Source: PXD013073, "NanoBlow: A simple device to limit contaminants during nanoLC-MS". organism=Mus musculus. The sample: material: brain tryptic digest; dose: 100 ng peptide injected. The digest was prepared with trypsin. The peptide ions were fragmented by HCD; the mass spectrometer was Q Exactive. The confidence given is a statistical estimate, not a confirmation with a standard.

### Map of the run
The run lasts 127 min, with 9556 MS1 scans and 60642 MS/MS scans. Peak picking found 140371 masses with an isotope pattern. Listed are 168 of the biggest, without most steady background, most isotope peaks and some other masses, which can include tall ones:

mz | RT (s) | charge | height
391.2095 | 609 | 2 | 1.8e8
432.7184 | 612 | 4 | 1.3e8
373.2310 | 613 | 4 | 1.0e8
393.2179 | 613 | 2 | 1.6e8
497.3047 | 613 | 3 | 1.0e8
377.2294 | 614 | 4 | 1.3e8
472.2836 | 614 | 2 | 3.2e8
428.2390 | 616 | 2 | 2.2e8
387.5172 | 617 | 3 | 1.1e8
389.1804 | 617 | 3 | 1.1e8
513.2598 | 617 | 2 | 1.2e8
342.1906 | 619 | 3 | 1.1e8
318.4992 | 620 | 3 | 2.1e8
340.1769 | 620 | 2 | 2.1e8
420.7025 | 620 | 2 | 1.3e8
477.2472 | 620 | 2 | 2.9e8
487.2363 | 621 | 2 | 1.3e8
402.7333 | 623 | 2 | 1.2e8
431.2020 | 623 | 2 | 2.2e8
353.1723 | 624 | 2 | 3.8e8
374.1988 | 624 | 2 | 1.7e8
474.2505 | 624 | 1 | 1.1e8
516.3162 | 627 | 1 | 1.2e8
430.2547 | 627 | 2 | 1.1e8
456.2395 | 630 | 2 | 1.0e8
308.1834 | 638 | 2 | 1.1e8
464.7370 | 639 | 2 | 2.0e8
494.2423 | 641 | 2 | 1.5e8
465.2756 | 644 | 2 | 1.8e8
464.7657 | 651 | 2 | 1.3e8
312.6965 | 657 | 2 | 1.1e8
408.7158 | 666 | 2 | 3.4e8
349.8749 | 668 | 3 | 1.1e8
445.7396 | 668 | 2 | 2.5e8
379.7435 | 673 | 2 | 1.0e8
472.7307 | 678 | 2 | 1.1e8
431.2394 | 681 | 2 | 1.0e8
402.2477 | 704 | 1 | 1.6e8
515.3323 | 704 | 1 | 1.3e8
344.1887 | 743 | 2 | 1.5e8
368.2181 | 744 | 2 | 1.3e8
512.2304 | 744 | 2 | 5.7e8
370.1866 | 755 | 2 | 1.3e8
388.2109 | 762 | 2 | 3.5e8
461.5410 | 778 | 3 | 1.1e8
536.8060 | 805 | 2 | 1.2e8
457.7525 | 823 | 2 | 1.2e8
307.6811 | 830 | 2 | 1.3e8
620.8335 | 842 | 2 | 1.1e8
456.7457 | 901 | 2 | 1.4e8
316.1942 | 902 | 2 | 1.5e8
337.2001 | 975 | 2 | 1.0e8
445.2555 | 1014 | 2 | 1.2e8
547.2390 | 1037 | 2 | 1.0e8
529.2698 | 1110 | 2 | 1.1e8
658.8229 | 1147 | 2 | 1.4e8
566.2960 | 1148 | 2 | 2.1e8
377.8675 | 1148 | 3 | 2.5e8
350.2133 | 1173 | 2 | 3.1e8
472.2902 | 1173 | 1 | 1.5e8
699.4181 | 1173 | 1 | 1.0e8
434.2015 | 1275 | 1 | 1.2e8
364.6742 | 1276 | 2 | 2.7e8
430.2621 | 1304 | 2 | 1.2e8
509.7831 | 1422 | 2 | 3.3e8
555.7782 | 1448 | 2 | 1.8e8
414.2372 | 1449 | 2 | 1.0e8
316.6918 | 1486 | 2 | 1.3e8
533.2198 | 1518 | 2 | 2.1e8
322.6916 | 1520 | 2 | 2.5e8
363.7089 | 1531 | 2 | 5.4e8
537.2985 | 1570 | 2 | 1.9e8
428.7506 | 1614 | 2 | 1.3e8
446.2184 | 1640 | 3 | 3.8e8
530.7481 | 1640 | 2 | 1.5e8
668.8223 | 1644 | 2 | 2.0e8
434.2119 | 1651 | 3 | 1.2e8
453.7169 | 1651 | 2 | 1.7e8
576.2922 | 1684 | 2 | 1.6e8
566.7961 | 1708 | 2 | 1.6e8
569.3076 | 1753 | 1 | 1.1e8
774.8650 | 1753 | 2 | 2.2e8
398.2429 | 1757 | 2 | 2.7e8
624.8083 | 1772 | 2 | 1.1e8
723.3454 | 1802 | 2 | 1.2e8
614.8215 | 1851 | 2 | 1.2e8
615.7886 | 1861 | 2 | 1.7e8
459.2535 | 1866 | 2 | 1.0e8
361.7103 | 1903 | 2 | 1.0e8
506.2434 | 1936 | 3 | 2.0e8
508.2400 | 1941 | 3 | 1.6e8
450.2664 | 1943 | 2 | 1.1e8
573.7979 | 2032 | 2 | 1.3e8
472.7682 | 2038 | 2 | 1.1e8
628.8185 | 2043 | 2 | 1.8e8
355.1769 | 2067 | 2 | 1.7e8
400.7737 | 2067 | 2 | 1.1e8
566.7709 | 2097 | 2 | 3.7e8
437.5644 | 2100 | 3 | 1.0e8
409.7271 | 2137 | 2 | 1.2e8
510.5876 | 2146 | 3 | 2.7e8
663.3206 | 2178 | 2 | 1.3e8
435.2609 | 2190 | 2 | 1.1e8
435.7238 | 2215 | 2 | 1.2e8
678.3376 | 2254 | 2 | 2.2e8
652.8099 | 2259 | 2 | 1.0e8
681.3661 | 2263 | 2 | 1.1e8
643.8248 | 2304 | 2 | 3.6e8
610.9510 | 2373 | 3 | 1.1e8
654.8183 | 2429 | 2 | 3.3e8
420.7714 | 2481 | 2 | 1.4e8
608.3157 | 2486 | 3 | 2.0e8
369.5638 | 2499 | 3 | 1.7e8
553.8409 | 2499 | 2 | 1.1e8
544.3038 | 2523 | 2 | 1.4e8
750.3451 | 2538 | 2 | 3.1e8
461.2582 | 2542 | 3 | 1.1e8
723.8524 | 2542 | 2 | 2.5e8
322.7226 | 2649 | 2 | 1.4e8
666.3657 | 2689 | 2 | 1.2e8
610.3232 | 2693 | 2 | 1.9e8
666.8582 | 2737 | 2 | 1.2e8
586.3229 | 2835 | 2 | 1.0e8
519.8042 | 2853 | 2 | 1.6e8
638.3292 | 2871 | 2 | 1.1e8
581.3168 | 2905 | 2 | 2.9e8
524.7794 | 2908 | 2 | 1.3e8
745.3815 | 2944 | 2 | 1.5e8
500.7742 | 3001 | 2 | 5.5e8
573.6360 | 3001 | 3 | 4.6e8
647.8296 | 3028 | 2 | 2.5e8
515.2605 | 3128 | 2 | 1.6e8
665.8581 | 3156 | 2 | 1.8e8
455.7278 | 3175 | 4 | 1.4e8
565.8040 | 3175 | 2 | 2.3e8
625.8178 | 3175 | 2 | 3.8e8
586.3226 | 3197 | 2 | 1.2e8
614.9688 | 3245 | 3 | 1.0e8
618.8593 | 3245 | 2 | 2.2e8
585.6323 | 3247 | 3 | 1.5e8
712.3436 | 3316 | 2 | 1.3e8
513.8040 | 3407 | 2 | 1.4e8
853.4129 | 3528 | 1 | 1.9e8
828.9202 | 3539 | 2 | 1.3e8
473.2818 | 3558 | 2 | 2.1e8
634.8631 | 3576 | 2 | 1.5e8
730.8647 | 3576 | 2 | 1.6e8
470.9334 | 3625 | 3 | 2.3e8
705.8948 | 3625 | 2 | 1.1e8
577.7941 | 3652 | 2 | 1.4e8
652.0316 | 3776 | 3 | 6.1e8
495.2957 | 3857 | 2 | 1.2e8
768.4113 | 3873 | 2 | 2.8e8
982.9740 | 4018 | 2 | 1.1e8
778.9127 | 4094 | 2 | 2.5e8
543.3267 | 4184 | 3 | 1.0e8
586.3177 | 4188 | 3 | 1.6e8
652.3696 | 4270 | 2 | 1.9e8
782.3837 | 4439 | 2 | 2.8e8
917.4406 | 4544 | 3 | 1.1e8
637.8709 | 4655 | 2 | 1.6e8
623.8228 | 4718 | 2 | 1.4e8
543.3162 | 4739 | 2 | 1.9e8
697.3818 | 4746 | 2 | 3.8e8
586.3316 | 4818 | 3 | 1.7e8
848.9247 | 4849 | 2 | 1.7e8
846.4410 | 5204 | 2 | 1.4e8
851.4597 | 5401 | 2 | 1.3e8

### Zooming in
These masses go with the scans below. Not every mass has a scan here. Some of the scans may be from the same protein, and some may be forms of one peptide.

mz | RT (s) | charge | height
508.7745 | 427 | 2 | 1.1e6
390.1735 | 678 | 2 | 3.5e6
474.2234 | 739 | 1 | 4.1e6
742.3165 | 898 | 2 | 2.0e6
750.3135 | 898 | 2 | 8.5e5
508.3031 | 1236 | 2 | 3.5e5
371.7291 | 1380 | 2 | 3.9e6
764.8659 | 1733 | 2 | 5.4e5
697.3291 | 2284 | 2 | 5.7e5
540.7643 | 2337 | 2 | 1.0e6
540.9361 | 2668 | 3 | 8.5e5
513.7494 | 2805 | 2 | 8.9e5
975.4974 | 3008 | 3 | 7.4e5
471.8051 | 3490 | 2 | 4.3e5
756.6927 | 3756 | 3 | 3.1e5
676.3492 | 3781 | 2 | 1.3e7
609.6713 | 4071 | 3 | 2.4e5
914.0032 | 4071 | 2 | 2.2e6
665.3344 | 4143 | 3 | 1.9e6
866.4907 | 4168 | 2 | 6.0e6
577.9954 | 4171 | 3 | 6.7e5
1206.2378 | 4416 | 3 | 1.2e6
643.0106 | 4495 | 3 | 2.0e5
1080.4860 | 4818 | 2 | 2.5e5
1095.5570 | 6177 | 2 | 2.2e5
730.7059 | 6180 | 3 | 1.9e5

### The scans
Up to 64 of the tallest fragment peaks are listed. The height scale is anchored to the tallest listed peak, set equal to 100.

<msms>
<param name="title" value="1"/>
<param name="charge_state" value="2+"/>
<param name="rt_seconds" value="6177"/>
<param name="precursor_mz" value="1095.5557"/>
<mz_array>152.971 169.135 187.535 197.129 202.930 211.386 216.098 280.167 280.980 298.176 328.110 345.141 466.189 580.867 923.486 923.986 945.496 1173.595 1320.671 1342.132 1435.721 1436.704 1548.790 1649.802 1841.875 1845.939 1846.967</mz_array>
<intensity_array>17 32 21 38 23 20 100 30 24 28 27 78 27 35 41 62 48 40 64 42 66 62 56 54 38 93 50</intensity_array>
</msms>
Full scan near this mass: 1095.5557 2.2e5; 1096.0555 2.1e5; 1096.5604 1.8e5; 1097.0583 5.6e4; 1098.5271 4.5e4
Interpretation: SQEPVTLDFLDAELENEIK (90%)
Fragment annotation: 169.135 PV-28 internal | 197.129 PV internal | 216.098 b2 | 280.167 PVT-18 internal | 298.176 PVT internal | 328.110 b3-17 | 345.141 b3 | 923.486 y16(2+) | 923.986 y16(2+) isotope | 945.496 y8 | 1173.595 y10 | 1320.671 y11 | 1435.721 y12 | 1548.790 y13 | 1649.802 y14 | 1845.939 y16

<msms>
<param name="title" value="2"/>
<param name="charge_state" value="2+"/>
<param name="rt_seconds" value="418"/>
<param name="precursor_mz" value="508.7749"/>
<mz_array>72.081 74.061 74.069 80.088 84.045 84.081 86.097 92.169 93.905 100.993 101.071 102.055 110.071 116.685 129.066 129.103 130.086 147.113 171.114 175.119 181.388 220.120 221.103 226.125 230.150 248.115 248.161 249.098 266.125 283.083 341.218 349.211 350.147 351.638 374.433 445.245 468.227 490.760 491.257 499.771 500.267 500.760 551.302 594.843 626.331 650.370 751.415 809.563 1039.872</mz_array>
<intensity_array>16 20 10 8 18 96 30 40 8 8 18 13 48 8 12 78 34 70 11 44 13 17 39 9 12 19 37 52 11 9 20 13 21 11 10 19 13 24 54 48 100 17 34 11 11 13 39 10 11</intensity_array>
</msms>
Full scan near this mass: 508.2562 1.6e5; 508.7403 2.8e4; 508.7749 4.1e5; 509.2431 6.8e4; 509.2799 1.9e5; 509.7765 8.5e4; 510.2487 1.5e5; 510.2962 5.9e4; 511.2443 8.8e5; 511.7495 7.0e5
Interpretation: QHTVTTTTK (99%)
Fragment annotation: 72.081 immonium V | 74.061 immonium T | 84.045 immonium Q-17 | 84.081 immonium K-17 | 101.071 a1 | 110.071 immonium H | 129.103 y1-18 | 130.086 y1-17 | 147.113 y1 | 230.150 y2-18 | 248.115 b2-18 | 248.161 y2 | 249.098 b2-17 | 266.125 b2 | 349.211 y3 | 350.147 b3-17 | 499.771 parent-18(2+) | 500.267 parent-17(2+) | 551.302 y5 | 650.370 y6 | 751.415 y7

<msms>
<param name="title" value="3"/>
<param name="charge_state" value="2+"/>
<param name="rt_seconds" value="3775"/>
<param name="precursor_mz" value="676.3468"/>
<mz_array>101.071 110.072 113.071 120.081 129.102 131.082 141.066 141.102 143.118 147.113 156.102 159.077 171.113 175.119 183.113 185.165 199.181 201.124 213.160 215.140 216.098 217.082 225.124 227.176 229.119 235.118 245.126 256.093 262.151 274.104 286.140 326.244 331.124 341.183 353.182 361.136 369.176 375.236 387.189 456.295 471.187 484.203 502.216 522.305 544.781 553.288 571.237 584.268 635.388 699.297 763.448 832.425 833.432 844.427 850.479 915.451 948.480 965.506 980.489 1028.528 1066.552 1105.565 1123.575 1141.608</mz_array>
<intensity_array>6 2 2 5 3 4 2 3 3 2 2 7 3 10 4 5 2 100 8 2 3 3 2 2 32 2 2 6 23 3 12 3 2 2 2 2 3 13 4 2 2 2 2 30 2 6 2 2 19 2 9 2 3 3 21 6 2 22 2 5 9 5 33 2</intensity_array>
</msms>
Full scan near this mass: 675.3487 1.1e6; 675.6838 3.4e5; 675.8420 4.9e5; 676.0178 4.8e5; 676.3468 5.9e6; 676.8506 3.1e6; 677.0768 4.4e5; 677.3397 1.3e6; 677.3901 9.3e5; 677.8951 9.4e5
Interpretation: DLGTDSQIFISR (99%)
Fragment annotation: 101.071 immonium Q | 120.081 immonium F | 131.082 GT-28 internal | 141.066 GT-18 internal | 143.118 LG-28 internal | 159.077 GT internal | 171.113 LG internal | 175.119 y1 | 201.124 a2 | 216.098 SQ internal | 217.082 TD internal | 229.119 b2 | 245.126 y2-17 | 256.093 GTD-18 internal | 262.151 y2 | 274.104 GTD internal | 286.140 b3 | 331.124 DSQ internal | 361.136 GTDS internal | 369.176 b4-18 | 375.236 y3 | 387.189 b4 | 484.203 b5-18 | 502.216 b5 | 522.305 y4 | 553.288 y10-18(2+) | 571.237 b6-18 | 635.388 y5 | 699.297 b7-18 | 763.448 y6 | 850.479 y7 | 948.480 y8-17 | 965.506 y8 | 1066.552 y9 | 1105.565 y10-18 | 1123.575 y10

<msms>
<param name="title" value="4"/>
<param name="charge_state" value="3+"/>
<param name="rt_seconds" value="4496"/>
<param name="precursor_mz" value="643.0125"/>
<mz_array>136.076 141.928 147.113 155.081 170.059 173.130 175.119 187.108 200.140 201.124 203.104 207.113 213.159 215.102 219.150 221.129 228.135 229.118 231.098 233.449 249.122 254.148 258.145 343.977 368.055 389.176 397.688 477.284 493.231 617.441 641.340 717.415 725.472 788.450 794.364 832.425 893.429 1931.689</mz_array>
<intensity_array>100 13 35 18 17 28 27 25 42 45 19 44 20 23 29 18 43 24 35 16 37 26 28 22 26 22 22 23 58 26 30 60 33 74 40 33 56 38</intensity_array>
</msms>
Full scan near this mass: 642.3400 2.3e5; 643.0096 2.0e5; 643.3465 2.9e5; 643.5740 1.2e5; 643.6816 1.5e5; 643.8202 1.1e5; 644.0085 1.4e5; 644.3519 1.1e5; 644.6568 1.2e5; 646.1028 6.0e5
Interpretation: TVHC[+57.0215]QPAVFVASLAAVEK (90%)
Fragment annotation: 147.113 y1 | 173.130 a2 | 201.124 b2 | 258.145 y2-18 | 389.176 b7-17(2+) | 397.688 b7(2+) | 717.415 y7 | 788.450 y8 | 794.364 b7 | 893.429 b8

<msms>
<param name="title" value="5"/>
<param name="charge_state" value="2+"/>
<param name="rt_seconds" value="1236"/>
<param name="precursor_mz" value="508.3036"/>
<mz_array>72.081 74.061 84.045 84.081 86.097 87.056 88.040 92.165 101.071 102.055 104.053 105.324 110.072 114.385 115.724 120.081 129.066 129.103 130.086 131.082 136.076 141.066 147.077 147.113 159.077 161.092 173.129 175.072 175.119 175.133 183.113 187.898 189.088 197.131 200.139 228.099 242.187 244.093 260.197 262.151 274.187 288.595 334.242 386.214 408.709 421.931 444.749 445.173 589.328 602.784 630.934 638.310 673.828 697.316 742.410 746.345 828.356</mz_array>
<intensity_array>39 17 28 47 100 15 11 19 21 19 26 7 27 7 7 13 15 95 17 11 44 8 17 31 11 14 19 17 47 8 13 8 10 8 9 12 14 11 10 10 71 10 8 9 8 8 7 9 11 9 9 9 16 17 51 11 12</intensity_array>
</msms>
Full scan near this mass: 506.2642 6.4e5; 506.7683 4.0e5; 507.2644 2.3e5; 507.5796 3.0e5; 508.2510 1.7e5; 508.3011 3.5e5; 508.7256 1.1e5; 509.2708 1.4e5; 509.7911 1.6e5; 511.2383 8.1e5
Interpretation: not identified

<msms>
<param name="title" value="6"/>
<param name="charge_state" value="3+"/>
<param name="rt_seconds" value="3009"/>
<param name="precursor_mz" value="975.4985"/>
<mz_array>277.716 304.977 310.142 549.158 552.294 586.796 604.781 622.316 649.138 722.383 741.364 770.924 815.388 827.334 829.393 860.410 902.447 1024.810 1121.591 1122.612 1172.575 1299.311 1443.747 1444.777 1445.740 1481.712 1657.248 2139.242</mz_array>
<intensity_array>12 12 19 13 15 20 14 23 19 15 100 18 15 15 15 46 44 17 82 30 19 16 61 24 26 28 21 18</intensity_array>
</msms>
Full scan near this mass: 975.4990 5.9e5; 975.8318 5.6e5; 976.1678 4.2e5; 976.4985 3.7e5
Interpretation: RPTTPAPTPTTPPQPPDPSKPPPGPMQH (60%)
Fragment annotation: 310.142 PPD internal | 552.294 b11-18(2+) | 586.796 y11(2+) | 622.316 PTTPPQ internal | 722.383 b14(2+) | 741.364 y14(2+) | 770.924 b15(2+) | 860.410 y8 | 902.447 y17(2+) | 1121.591 b11 | 1172.575 y11 | 1443.747 b14 | 1481.712 y14

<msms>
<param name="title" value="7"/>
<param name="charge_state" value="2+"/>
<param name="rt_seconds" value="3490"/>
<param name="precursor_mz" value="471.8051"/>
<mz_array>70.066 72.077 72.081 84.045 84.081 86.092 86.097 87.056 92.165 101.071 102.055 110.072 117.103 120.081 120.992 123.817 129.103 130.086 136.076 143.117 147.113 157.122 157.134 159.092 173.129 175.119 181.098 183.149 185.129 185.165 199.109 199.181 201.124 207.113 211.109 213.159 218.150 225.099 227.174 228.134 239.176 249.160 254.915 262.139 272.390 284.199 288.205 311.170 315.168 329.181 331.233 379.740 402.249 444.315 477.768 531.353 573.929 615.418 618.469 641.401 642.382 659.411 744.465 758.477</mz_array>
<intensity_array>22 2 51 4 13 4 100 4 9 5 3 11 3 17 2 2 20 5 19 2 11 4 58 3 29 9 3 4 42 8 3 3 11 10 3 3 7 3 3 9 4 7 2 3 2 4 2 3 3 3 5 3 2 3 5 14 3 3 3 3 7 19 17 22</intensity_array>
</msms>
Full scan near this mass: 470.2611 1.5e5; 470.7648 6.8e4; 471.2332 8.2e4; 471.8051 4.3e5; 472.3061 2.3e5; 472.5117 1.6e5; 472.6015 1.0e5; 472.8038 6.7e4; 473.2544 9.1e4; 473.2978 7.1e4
Interpretation: ALVQSLLAK (99%)
Fragment annotation: 72.081 immonium V | 84.045 immonium Q-17 | 84.081 immonium K-17 | 86.097 immonium L/I | 101.071 immonium Q | 129.103 y1-18 | 130.086 y1-17 | 147.113 y1 | 157.134 a2 | 185.129 b2 | 185.165 LV-28 internal | 199.181 LL-28 internal | 201.124 y2-17 | 213.159 LV internal | 218.150 y2 | 227.174 LL internal | 228.134 VQ internal | 284.199 b3 | 311.170 QSL-18 internal | 315.168 VQS internal | 329.181 QSL internal | 331.233 y3 | 379.740 y7(2+) | 444.315 y4 | 531.353 y5 | 641.401 y6-18 | 642.382 y6-17 | 659.411 y6 | 758.477 y7

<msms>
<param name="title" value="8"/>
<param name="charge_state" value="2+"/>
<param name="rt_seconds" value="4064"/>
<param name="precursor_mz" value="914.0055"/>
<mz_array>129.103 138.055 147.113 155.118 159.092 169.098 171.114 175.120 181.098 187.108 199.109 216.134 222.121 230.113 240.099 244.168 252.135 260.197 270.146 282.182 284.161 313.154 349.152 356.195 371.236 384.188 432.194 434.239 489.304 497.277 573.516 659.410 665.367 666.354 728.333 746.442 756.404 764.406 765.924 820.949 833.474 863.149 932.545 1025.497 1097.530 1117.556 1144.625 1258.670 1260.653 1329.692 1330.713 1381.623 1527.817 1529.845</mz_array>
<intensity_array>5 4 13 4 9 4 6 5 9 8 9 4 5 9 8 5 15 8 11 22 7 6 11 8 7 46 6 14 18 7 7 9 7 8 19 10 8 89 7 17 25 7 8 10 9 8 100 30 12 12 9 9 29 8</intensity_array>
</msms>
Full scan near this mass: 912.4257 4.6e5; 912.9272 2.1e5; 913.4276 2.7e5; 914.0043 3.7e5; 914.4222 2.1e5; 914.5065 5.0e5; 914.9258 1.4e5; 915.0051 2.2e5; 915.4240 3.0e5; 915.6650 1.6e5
Interpretation: VSLPTANPDVSSGITQIK (99%)
Fragment annotation: 129.103 y1-18 | 147.113 y1 | 169.098 b2-18 | 171.114 GI internal | 181.098 PT-18 internal | 187.108 b2 | 199.109 PT internal | 230.113 TQ internal | 252.135 PTA-18 internal | 260.197 y2 | 270.146 PTA internal | 282.182 b3-18 | 384.188 PTAN internal | 489.304 y4 | 659.410 y6 | 666.354 b7-17 | 746.442 y7 | 764.406 y15(2+) | 820.949 y16(2+) | 833.474 y8 | 932.545 y9 | 1144.625 y11 | 1258.670 y12 | 1329.692 y13 | 1527.817 y15

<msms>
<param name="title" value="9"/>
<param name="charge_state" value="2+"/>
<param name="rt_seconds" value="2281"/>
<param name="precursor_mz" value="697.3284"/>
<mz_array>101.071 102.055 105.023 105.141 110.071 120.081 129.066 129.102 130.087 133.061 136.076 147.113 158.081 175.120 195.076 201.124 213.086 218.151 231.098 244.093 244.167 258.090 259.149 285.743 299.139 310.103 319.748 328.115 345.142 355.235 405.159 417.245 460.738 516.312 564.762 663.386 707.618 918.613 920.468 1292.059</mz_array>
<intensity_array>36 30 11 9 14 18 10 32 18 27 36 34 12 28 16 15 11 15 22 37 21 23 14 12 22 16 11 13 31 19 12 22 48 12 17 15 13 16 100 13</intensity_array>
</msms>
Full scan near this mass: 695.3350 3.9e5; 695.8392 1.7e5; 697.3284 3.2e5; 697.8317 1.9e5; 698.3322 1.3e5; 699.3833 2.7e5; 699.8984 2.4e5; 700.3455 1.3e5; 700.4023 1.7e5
Interpretation: ETDQPC[+57.0215]FVQAAK (99%)
Fragment annotation: 101.071 immonium Q | 102.055 a1 | 120.081 immonium F | 129.102 y1-18 | 130.087 y1-17 | 147.113 y1 | 201.124 y2-17 | 213.086 b2-18 | 218.151 y2 | 231.098 b2 | 244.093 DQ internal | 258.090 PC[+57.0215] internal | 328.115 b3-18 | 345.142 TDQ internal | 405.159 PC[+57.0215]F internal | 417.245 y4 | 460.738 y8(2+) | 516.312 y5 | 663.386 y6 | 920.468 y8

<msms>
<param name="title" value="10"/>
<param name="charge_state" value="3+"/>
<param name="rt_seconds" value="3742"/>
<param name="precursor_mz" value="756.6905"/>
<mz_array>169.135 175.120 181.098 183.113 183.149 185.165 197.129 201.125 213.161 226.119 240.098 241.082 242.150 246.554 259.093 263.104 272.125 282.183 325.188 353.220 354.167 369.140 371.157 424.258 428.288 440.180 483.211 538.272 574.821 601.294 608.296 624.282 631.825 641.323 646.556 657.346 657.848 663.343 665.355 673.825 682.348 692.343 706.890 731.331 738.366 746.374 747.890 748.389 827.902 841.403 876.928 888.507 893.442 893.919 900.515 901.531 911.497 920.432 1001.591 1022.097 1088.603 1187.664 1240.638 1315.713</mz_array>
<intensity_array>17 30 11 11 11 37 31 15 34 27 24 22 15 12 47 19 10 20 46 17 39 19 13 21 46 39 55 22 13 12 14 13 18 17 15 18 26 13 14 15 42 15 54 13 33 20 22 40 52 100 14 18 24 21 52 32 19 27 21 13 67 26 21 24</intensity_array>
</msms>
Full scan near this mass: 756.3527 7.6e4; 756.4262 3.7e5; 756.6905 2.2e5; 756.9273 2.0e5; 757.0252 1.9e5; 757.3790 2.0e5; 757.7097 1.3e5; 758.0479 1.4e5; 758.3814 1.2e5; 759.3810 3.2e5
Interpretation: [-17.0265]-QLEEMYQTGSLNLHNQSHR (90%)
Fragment annotation: 175.120 y1 | 197.129 a2 | 354.167 b3 | 483.211 b4 | 624.282 y5-17 | 631.825 y11(2+) | 682.348 y12(2+) | 746.374 y13(2+) | 827.902 y14(2+)
Probable co-eluting peptide: VPQVSTPTLVEVSR (2+, m/z 756.43): 325.188 b3 | 424.258 b4 | 900.515 y8 | 1088.603 y10 | 1187.664 y11

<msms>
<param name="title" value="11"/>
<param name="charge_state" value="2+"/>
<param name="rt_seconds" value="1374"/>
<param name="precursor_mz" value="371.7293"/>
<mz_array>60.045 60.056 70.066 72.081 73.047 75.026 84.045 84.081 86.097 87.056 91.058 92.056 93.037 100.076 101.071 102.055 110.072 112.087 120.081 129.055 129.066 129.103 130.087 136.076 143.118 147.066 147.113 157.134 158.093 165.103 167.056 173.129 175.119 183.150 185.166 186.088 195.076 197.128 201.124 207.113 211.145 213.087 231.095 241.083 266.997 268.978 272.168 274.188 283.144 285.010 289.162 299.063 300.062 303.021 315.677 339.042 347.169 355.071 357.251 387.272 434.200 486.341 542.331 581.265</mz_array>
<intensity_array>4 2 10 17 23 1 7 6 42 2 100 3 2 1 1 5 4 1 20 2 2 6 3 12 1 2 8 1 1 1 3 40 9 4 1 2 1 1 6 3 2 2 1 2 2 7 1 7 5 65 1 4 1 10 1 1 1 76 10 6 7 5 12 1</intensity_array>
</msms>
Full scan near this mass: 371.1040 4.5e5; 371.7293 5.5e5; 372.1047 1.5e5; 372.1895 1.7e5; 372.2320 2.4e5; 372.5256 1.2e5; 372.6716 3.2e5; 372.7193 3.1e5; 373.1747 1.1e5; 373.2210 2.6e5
Interpretation: SLGQPIK (75%)
Fragment annotation: 60.045 a1 | 70.066 immonium P | 84.045 immonium Q-17 | 84.081 immonium K-17 | 86.097 immonium L/I | 101.071 immonium Q | 129.103 y1-18 | 130.087 y1-17 | 147.113 y1 | 173.129 a2 | 201.124 b2 | 357.251 y3 | 542.331 y5

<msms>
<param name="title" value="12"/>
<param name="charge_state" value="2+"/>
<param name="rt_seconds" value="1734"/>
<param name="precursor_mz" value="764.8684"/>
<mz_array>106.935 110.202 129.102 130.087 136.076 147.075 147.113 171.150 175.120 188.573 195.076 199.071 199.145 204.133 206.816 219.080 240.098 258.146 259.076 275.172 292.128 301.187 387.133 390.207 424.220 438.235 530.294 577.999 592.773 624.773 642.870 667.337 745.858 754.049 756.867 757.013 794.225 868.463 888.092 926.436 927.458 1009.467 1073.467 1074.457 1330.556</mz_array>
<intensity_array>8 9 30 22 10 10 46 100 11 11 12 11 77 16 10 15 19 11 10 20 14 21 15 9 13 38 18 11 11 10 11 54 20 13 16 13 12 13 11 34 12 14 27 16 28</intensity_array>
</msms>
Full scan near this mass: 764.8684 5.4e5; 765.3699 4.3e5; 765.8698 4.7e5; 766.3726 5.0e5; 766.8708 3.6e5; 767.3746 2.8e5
Interpretation: VVEQM[+15.9949]C[+57.0215]VTQYQK (99%)
Fragment annotation: 129.102 y1-18 | 130.087 y1-17 | 136.076 immonium Y | 147.113 y1 | 171.150 a2 | 199.145 b2 | 258.146 y2-17 | 275.172 y2 | 292.128 QY internal | 438.235 y3 | 667.337 y5 | 926.436 y7 | 1073.467 y8 | 1074.457 b9-17 | 1330.556 y10

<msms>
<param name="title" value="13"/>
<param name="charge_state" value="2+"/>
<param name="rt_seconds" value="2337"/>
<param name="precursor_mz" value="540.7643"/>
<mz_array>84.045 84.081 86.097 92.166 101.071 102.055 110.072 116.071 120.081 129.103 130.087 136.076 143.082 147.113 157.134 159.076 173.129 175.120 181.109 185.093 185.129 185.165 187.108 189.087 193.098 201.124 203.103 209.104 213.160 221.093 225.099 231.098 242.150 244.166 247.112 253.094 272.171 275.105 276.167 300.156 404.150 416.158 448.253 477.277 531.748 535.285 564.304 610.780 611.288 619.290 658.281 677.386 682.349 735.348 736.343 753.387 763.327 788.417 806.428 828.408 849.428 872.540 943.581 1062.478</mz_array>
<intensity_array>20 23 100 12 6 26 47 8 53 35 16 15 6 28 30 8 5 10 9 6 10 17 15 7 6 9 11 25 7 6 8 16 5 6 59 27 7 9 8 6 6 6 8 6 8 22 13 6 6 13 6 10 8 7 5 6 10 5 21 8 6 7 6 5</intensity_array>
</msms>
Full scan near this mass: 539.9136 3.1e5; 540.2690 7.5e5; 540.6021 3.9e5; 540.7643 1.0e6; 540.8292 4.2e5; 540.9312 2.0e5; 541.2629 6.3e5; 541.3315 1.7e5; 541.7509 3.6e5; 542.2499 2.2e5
Interpretation: DHYLEFEK (90%)
Fragment annotation: 84.045 immonium E-18 | 84.081 immonium K-17 | 86.097 immonium L/I | 102.055 immonium E | 110.072 immonium H | 120.081 immonium F | 129.103 y1-18 | 130.087 y1-17 | 136.076 immonium Y | 147.113 y1 | 225.099 a2 | 253.094 b2 | 416.158 b3 | 531.748 parent-18(2+) | 658.281 b5 | 828.408 y6

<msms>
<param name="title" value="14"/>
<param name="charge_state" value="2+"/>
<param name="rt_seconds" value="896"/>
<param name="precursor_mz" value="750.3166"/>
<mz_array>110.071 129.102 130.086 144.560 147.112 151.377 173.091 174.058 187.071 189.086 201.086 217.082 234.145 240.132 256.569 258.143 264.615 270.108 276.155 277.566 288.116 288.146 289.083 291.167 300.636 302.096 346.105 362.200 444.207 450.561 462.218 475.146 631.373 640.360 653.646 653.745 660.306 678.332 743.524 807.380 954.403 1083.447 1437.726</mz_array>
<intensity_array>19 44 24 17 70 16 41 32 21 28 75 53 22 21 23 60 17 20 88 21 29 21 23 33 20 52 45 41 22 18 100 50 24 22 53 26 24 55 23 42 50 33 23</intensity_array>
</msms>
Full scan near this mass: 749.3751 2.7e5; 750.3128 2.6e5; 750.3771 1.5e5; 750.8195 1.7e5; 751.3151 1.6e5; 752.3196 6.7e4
Interpretation: AESEEM[+15.9949]ETSQAGSK (99%)
Fragment annotation: 129.102 y1-18 | 130.086 y1-17 | 147.112 y1 | 173.091 a2 | 201.086 b2 | 234.145 y2 | 270.108 b3-18 | 288.116 b3 | 291.167 y3 | 362.200 y4 | 678.332 y7 | 807.380 y8 | 954.403 y9 | 1083.447 y10

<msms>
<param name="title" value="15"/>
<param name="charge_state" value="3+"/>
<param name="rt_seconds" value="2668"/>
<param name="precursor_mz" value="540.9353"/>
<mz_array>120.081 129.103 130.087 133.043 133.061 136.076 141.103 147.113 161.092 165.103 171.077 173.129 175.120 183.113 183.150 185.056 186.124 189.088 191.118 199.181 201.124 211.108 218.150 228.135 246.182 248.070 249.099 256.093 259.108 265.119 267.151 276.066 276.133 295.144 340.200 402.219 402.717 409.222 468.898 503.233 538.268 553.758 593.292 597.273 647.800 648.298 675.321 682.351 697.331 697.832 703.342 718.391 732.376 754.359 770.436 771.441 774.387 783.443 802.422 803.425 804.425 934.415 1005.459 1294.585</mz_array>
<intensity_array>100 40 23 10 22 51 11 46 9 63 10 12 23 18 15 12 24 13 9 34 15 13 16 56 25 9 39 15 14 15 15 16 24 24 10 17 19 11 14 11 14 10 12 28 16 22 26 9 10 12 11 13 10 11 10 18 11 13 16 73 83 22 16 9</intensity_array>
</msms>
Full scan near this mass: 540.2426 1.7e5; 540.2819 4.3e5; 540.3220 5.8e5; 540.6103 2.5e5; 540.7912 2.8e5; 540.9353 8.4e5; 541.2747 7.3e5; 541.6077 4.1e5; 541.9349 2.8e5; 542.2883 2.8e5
Interpretation: INVTSTAC[+57.0215]VHEFSR (99%)
Fragment annotation: 120.081 immonium F | 133.043 immonium C(cam) | 175.120 y1 | 211.108 b2-17 | 228.135 b2 | 409.222 y3 | 503.233 y8(2+) | 538.268 y4 | 553.758 y9(2+) | 597.273 y10(2+) | 647.800 y11(2+) | 648.298 y11(2+) isotope | 675.321 y5 | 697.331 y12(2+) | 697.832 y12(2+) isotope | 754.359 y13(2+) | 774.387 y6 | 934.415 y7 | 1005.459 y8 | 1294.585 y11

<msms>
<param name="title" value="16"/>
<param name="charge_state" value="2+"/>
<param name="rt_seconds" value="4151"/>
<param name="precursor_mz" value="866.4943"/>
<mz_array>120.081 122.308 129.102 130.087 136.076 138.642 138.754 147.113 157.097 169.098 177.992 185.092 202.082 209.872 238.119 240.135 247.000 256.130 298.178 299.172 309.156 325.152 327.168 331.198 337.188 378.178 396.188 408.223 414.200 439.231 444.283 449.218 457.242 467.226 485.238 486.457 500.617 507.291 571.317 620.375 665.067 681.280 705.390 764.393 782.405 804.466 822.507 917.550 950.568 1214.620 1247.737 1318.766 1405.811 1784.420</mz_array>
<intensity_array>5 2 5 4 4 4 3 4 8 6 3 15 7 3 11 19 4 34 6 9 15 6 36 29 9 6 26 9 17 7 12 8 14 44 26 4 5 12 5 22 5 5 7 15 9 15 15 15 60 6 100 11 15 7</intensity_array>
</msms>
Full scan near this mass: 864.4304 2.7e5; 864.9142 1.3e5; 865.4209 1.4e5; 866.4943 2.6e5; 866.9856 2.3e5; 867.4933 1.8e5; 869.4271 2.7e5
Interpretation: SPAASAPSLPPAAAVLPSK (99%)
Fragment annotation: 129.102 y1-18 | 130.087 y1-17 | 147.113 y1 | 157.097 a2 | 169.098 PA internal | 185.092 b2 | 238.119 b3-18 | 240.135 PAA internal | 256.130 b3 | 298.178 PSL internal | 299.172 a4 | 309.156 b4-18 | 327.168 b4 | 331.198 y3 | 337.188 PPAA internal | 396.188 b5-18 | 408.223 PPAAA internal | 414.200 b5 | 444.283 y4 | 457.242 a6 | 467.226 b6-18 | 485.238 b6 | 507.291 PPAAAV internal | 764.393 b9-18 | 782.405 b9 | 950.568 y10 | 1247.737 y13 | 1318.766 y14 | 1405.811 y15

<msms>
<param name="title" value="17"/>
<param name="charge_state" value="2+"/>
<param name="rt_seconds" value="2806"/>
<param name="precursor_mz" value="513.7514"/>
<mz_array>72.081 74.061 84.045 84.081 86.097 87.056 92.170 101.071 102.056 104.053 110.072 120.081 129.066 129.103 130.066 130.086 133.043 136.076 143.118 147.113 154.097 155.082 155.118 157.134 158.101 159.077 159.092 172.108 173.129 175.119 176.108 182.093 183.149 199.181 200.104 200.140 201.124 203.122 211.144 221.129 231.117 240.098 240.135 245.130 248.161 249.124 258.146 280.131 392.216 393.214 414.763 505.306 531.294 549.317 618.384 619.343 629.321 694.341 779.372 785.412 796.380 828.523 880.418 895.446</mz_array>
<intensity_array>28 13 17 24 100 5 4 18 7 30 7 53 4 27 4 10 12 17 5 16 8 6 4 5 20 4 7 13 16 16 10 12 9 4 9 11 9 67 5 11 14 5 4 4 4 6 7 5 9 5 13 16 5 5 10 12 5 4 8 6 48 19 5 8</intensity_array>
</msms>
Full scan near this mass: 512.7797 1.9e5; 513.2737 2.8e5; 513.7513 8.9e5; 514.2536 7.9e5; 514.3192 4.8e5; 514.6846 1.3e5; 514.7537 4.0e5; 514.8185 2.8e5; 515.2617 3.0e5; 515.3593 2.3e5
Interpretation: MVSC[+57.0215]NIFR (98%)
Fragment annotation: 72.081 immonium V | 86.097 immonium L/I | 87.056 immonium N | 104.053 immonium M | 120.081 immonium F | 133.043 immonium C(cam) | 175.119 y1 | 203.122 a2 | 231.117 b2 | 549.317 y4 | 796.380 y6 | 895.446 y7

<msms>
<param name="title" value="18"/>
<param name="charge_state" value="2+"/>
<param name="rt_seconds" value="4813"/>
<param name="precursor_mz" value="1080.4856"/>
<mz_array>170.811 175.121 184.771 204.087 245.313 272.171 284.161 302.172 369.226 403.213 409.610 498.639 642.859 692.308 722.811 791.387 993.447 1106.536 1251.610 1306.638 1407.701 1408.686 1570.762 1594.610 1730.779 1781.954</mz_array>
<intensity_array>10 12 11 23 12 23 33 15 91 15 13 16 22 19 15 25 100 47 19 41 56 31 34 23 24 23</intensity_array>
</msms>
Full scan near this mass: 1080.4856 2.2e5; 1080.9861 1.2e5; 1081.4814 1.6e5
Interpretation: DGEGAC[+57.0215]YTSLISDVC[+57.0215]YPPR (99%)
Fragment annotation: 175.121 y1 | 272.171 y2 | 284.161 TSL-18 internal | 302.172 TSL internal | 369.226 y3 | 692.308 y5 | 791.387 y6 | 993.447 y8 | 1106.536 y9 | 1306.638 y11 | 1407.701 y12 | 1570.762 y13 | 1730.779 y14

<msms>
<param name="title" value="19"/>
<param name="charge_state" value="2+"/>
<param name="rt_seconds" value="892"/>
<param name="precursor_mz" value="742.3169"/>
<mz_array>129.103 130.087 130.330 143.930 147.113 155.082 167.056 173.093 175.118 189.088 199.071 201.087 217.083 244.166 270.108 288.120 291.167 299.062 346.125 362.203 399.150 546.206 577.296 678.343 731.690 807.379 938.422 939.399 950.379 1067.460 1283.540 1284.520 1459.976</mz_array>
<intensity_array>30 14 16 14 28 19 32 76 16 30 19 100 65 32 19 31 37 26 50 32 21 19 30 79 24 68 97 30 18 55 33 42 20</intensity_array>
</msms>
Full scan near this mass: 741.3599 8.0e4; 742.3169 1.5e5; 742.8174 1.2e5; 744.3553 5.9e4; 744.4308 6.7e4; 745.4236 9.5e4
Relative to scan 14, this peptide measures about 16.00 Da lighter. Recurring here: that scan's b2, b3, y1, y3, y4, y7 and y8. Shifted by that mass: that scan's y9 to 938.422, y10 to 1067.460.
Interpretation: AESEEMETSQAGSK (99%)
Fragment annotation: 129.103 y1-18 | 130.087 y1-17 | 147.113 y1 | 173.093 a2 | 189.088 TS internal | 199.071 ES-18 internal | 201.087 b2 | 217.083 ES internal | 270.108 b3-18 | 288.120 b3 | 291.167 y3 | 346.125 ESE internal | 362.203 y4 | 399.150 b4-18 | 546.206 b5 | 577.296 y6 | 678.343 y7 | 807.379 y8 | 938.422 y9 | 1067.460 y10 | 1283.540 y12

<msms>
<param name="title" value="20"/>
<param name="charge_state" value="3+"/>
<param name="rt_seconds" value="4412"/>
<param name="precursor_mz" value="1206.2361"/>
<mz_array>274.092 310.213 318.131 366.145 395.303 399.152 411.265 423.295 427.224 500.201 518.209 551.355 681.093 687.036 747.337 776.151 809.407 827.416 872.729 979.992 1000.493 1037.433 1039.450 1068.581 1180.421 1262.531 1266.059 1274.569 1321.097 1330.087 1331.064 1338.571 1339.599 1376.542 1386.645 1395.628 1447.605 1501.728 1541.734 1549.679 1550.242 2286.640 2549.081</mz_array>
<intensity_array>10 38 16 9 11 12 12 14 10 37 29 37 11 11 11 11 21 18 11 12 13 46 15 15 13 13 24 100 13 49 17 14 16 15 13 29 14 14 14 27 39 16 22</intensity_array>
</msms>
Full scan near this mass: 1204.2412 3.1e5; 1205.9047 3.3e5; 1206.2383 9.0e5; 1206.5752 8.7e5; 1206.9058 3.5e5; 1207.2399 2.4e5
Interpretation: EATDTPIVIQ[+0.9840]PASATETTQLTADSHPSYHTDGFN (55%)
Fragment annotation: 310.213 PIV internal | 318.131 TDT internal | 399.152 b4-18 | 423.295 PIVI internal | 500.201 b5-18 | 518.209 b5 | 809.407 b8-18 | 827.416 b8 | 1037.433 y9 | 1266.059 y24-17(2+) | 1274.569 y24(2+) | 1330.087 y25-18(2+) | 1376.542 y12 | 1386.645 y26-18(2+) | 1395.628 y26(2+) | 1447.605 y13 | 1501.728 y28(2+) | 1541.734 y29-17(2+) | 1550.242 y29(2+)

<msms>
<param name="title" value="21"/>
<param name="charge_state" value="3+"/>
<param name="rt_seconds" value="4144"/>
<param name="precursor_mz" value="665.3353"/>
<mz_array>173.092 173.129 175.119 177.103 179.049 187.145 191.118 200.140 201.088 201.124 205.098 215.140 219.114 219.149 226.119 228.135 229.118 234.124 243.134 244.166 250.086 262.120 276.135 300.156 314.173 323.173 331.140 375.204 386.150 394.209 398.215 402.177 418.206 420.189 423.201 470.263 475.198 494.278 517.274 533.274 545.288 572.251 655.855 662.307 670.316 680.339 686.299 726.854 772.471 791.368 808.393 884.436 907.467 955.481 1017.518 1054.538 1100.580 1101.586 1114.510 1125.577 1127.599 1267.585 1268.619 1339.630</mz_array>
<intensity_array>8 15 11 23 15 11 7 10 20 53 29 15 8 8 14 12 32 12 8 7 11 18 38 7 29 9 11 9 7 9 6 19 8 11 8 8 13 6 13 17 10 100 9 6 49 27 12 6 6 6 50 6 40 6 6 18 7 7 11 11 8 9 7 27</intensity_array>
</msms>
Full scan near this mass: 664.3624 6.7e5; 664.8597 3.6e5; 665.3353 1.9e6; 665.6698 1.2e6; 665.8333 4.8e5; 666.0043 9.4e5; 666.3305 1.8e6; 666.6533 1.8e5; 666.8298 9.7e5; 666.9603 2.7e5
Interpretation: VEAELLPQC[+57.0215]WEQINHK (90%)
Fragment annotation: 201.124 a2 | 229.118 b2 | 300.156 b3 | 398.215 y3 | 494.278 y4-17 | 670.316 y10(2+) | 726.854 y11(2+) | 1114.510 y8 | 1339.630 y10

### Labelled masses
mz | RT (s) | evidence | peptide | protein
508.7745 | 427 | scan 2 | QHTVTTTTK | Prnp
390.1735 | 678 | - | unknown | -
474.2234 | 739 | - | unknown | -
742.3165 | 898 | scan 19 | AESEEMETSQAGSK | Hspa4
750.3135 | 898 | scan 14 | AESEEM[+15.9949]ETSQAGSK | Hspa4
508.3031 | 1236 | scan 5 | unknown | -
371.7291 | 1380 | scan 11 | SLGQPIK (uncertain) | Hspa4, if the peptide is right
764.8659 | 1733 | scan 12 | VVEQM[+15.9949]C[+57.0215]VTQYQK | Prnp
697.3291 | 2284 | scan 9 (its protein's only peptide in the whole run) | ETDQPC[+57.0215]FVQAAK | Trim46 (rests on one peptide)
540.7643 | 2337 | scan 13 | DHYLEFEK | Psd3
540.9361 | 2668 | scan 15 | INVTSTAC[+57.0215]VHEFSR | Relch
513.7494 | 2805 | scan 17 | MVSC[+57.0215]NIFR | Ppp2r5e
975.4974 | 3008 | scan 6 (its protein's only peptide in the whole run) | RPTTPAPTPTTPPQPPDPSKPPPGPMQH (uncertain) | Ppp1r11, if the peptide is right (rests on one peptide)
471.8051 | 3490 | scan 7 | ALVQSLLAK | Adprs
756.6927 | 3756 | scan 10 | [-17.0265]-QLEEMYQTGSLNLHNQSHR | Pde10a
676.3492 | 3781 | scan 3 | DLGTDSQIFISR | Gdi2
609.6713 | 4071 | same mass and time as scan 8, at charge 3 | VSLPTANPDVSSGITQIK | Gpr158
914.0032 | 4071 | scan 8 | VSLPTANPDVSSGITQIK | Gpr158
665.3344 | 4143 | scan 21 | VEAELLPQC[+57.0215]WEQINHK | Relch
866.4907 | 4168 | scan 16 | SPAASAPSLPPAAAVLPSK | Rtn4
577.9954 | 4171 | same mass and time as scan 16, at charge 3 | SPAASAPSLPPAAAVLPSK | Rtn4
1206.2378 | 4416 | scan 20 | EATDTPIVIQ[+0.9840]PASATETTQLTADSHPSYHTDGFN (uncertain) | Dnajc5, if the peptide is right
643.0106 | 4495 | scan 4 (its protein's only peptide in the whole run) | TVHC[+57.0215]QPAVFVASLAAVEK | Mcat (rests on one peptide)
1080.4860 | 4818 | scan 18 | DGEGAC[+57.0215]YTSLISDVC[+57.0215]YPPR | Rtn1
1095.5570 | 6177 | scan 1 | SQEPVTLDFLDAELENEIK | Cacna2d1
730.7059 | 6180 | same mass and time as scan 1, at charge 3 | SQEPVTLDFLDAELENEIK | Cacna2d1

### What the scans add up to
- Scans 2 and 12: 2 peptides of Major prion protein (Prnp, P04925). These scans cover residues 185-193 and 208-219 of its 254 residues.
- Scans 15 and 21: 2 peptides of RAB11-binding protein RELCH (Relch, Q148V7). These scans cover residues 597-612 and 847-860 of its 1216 residues.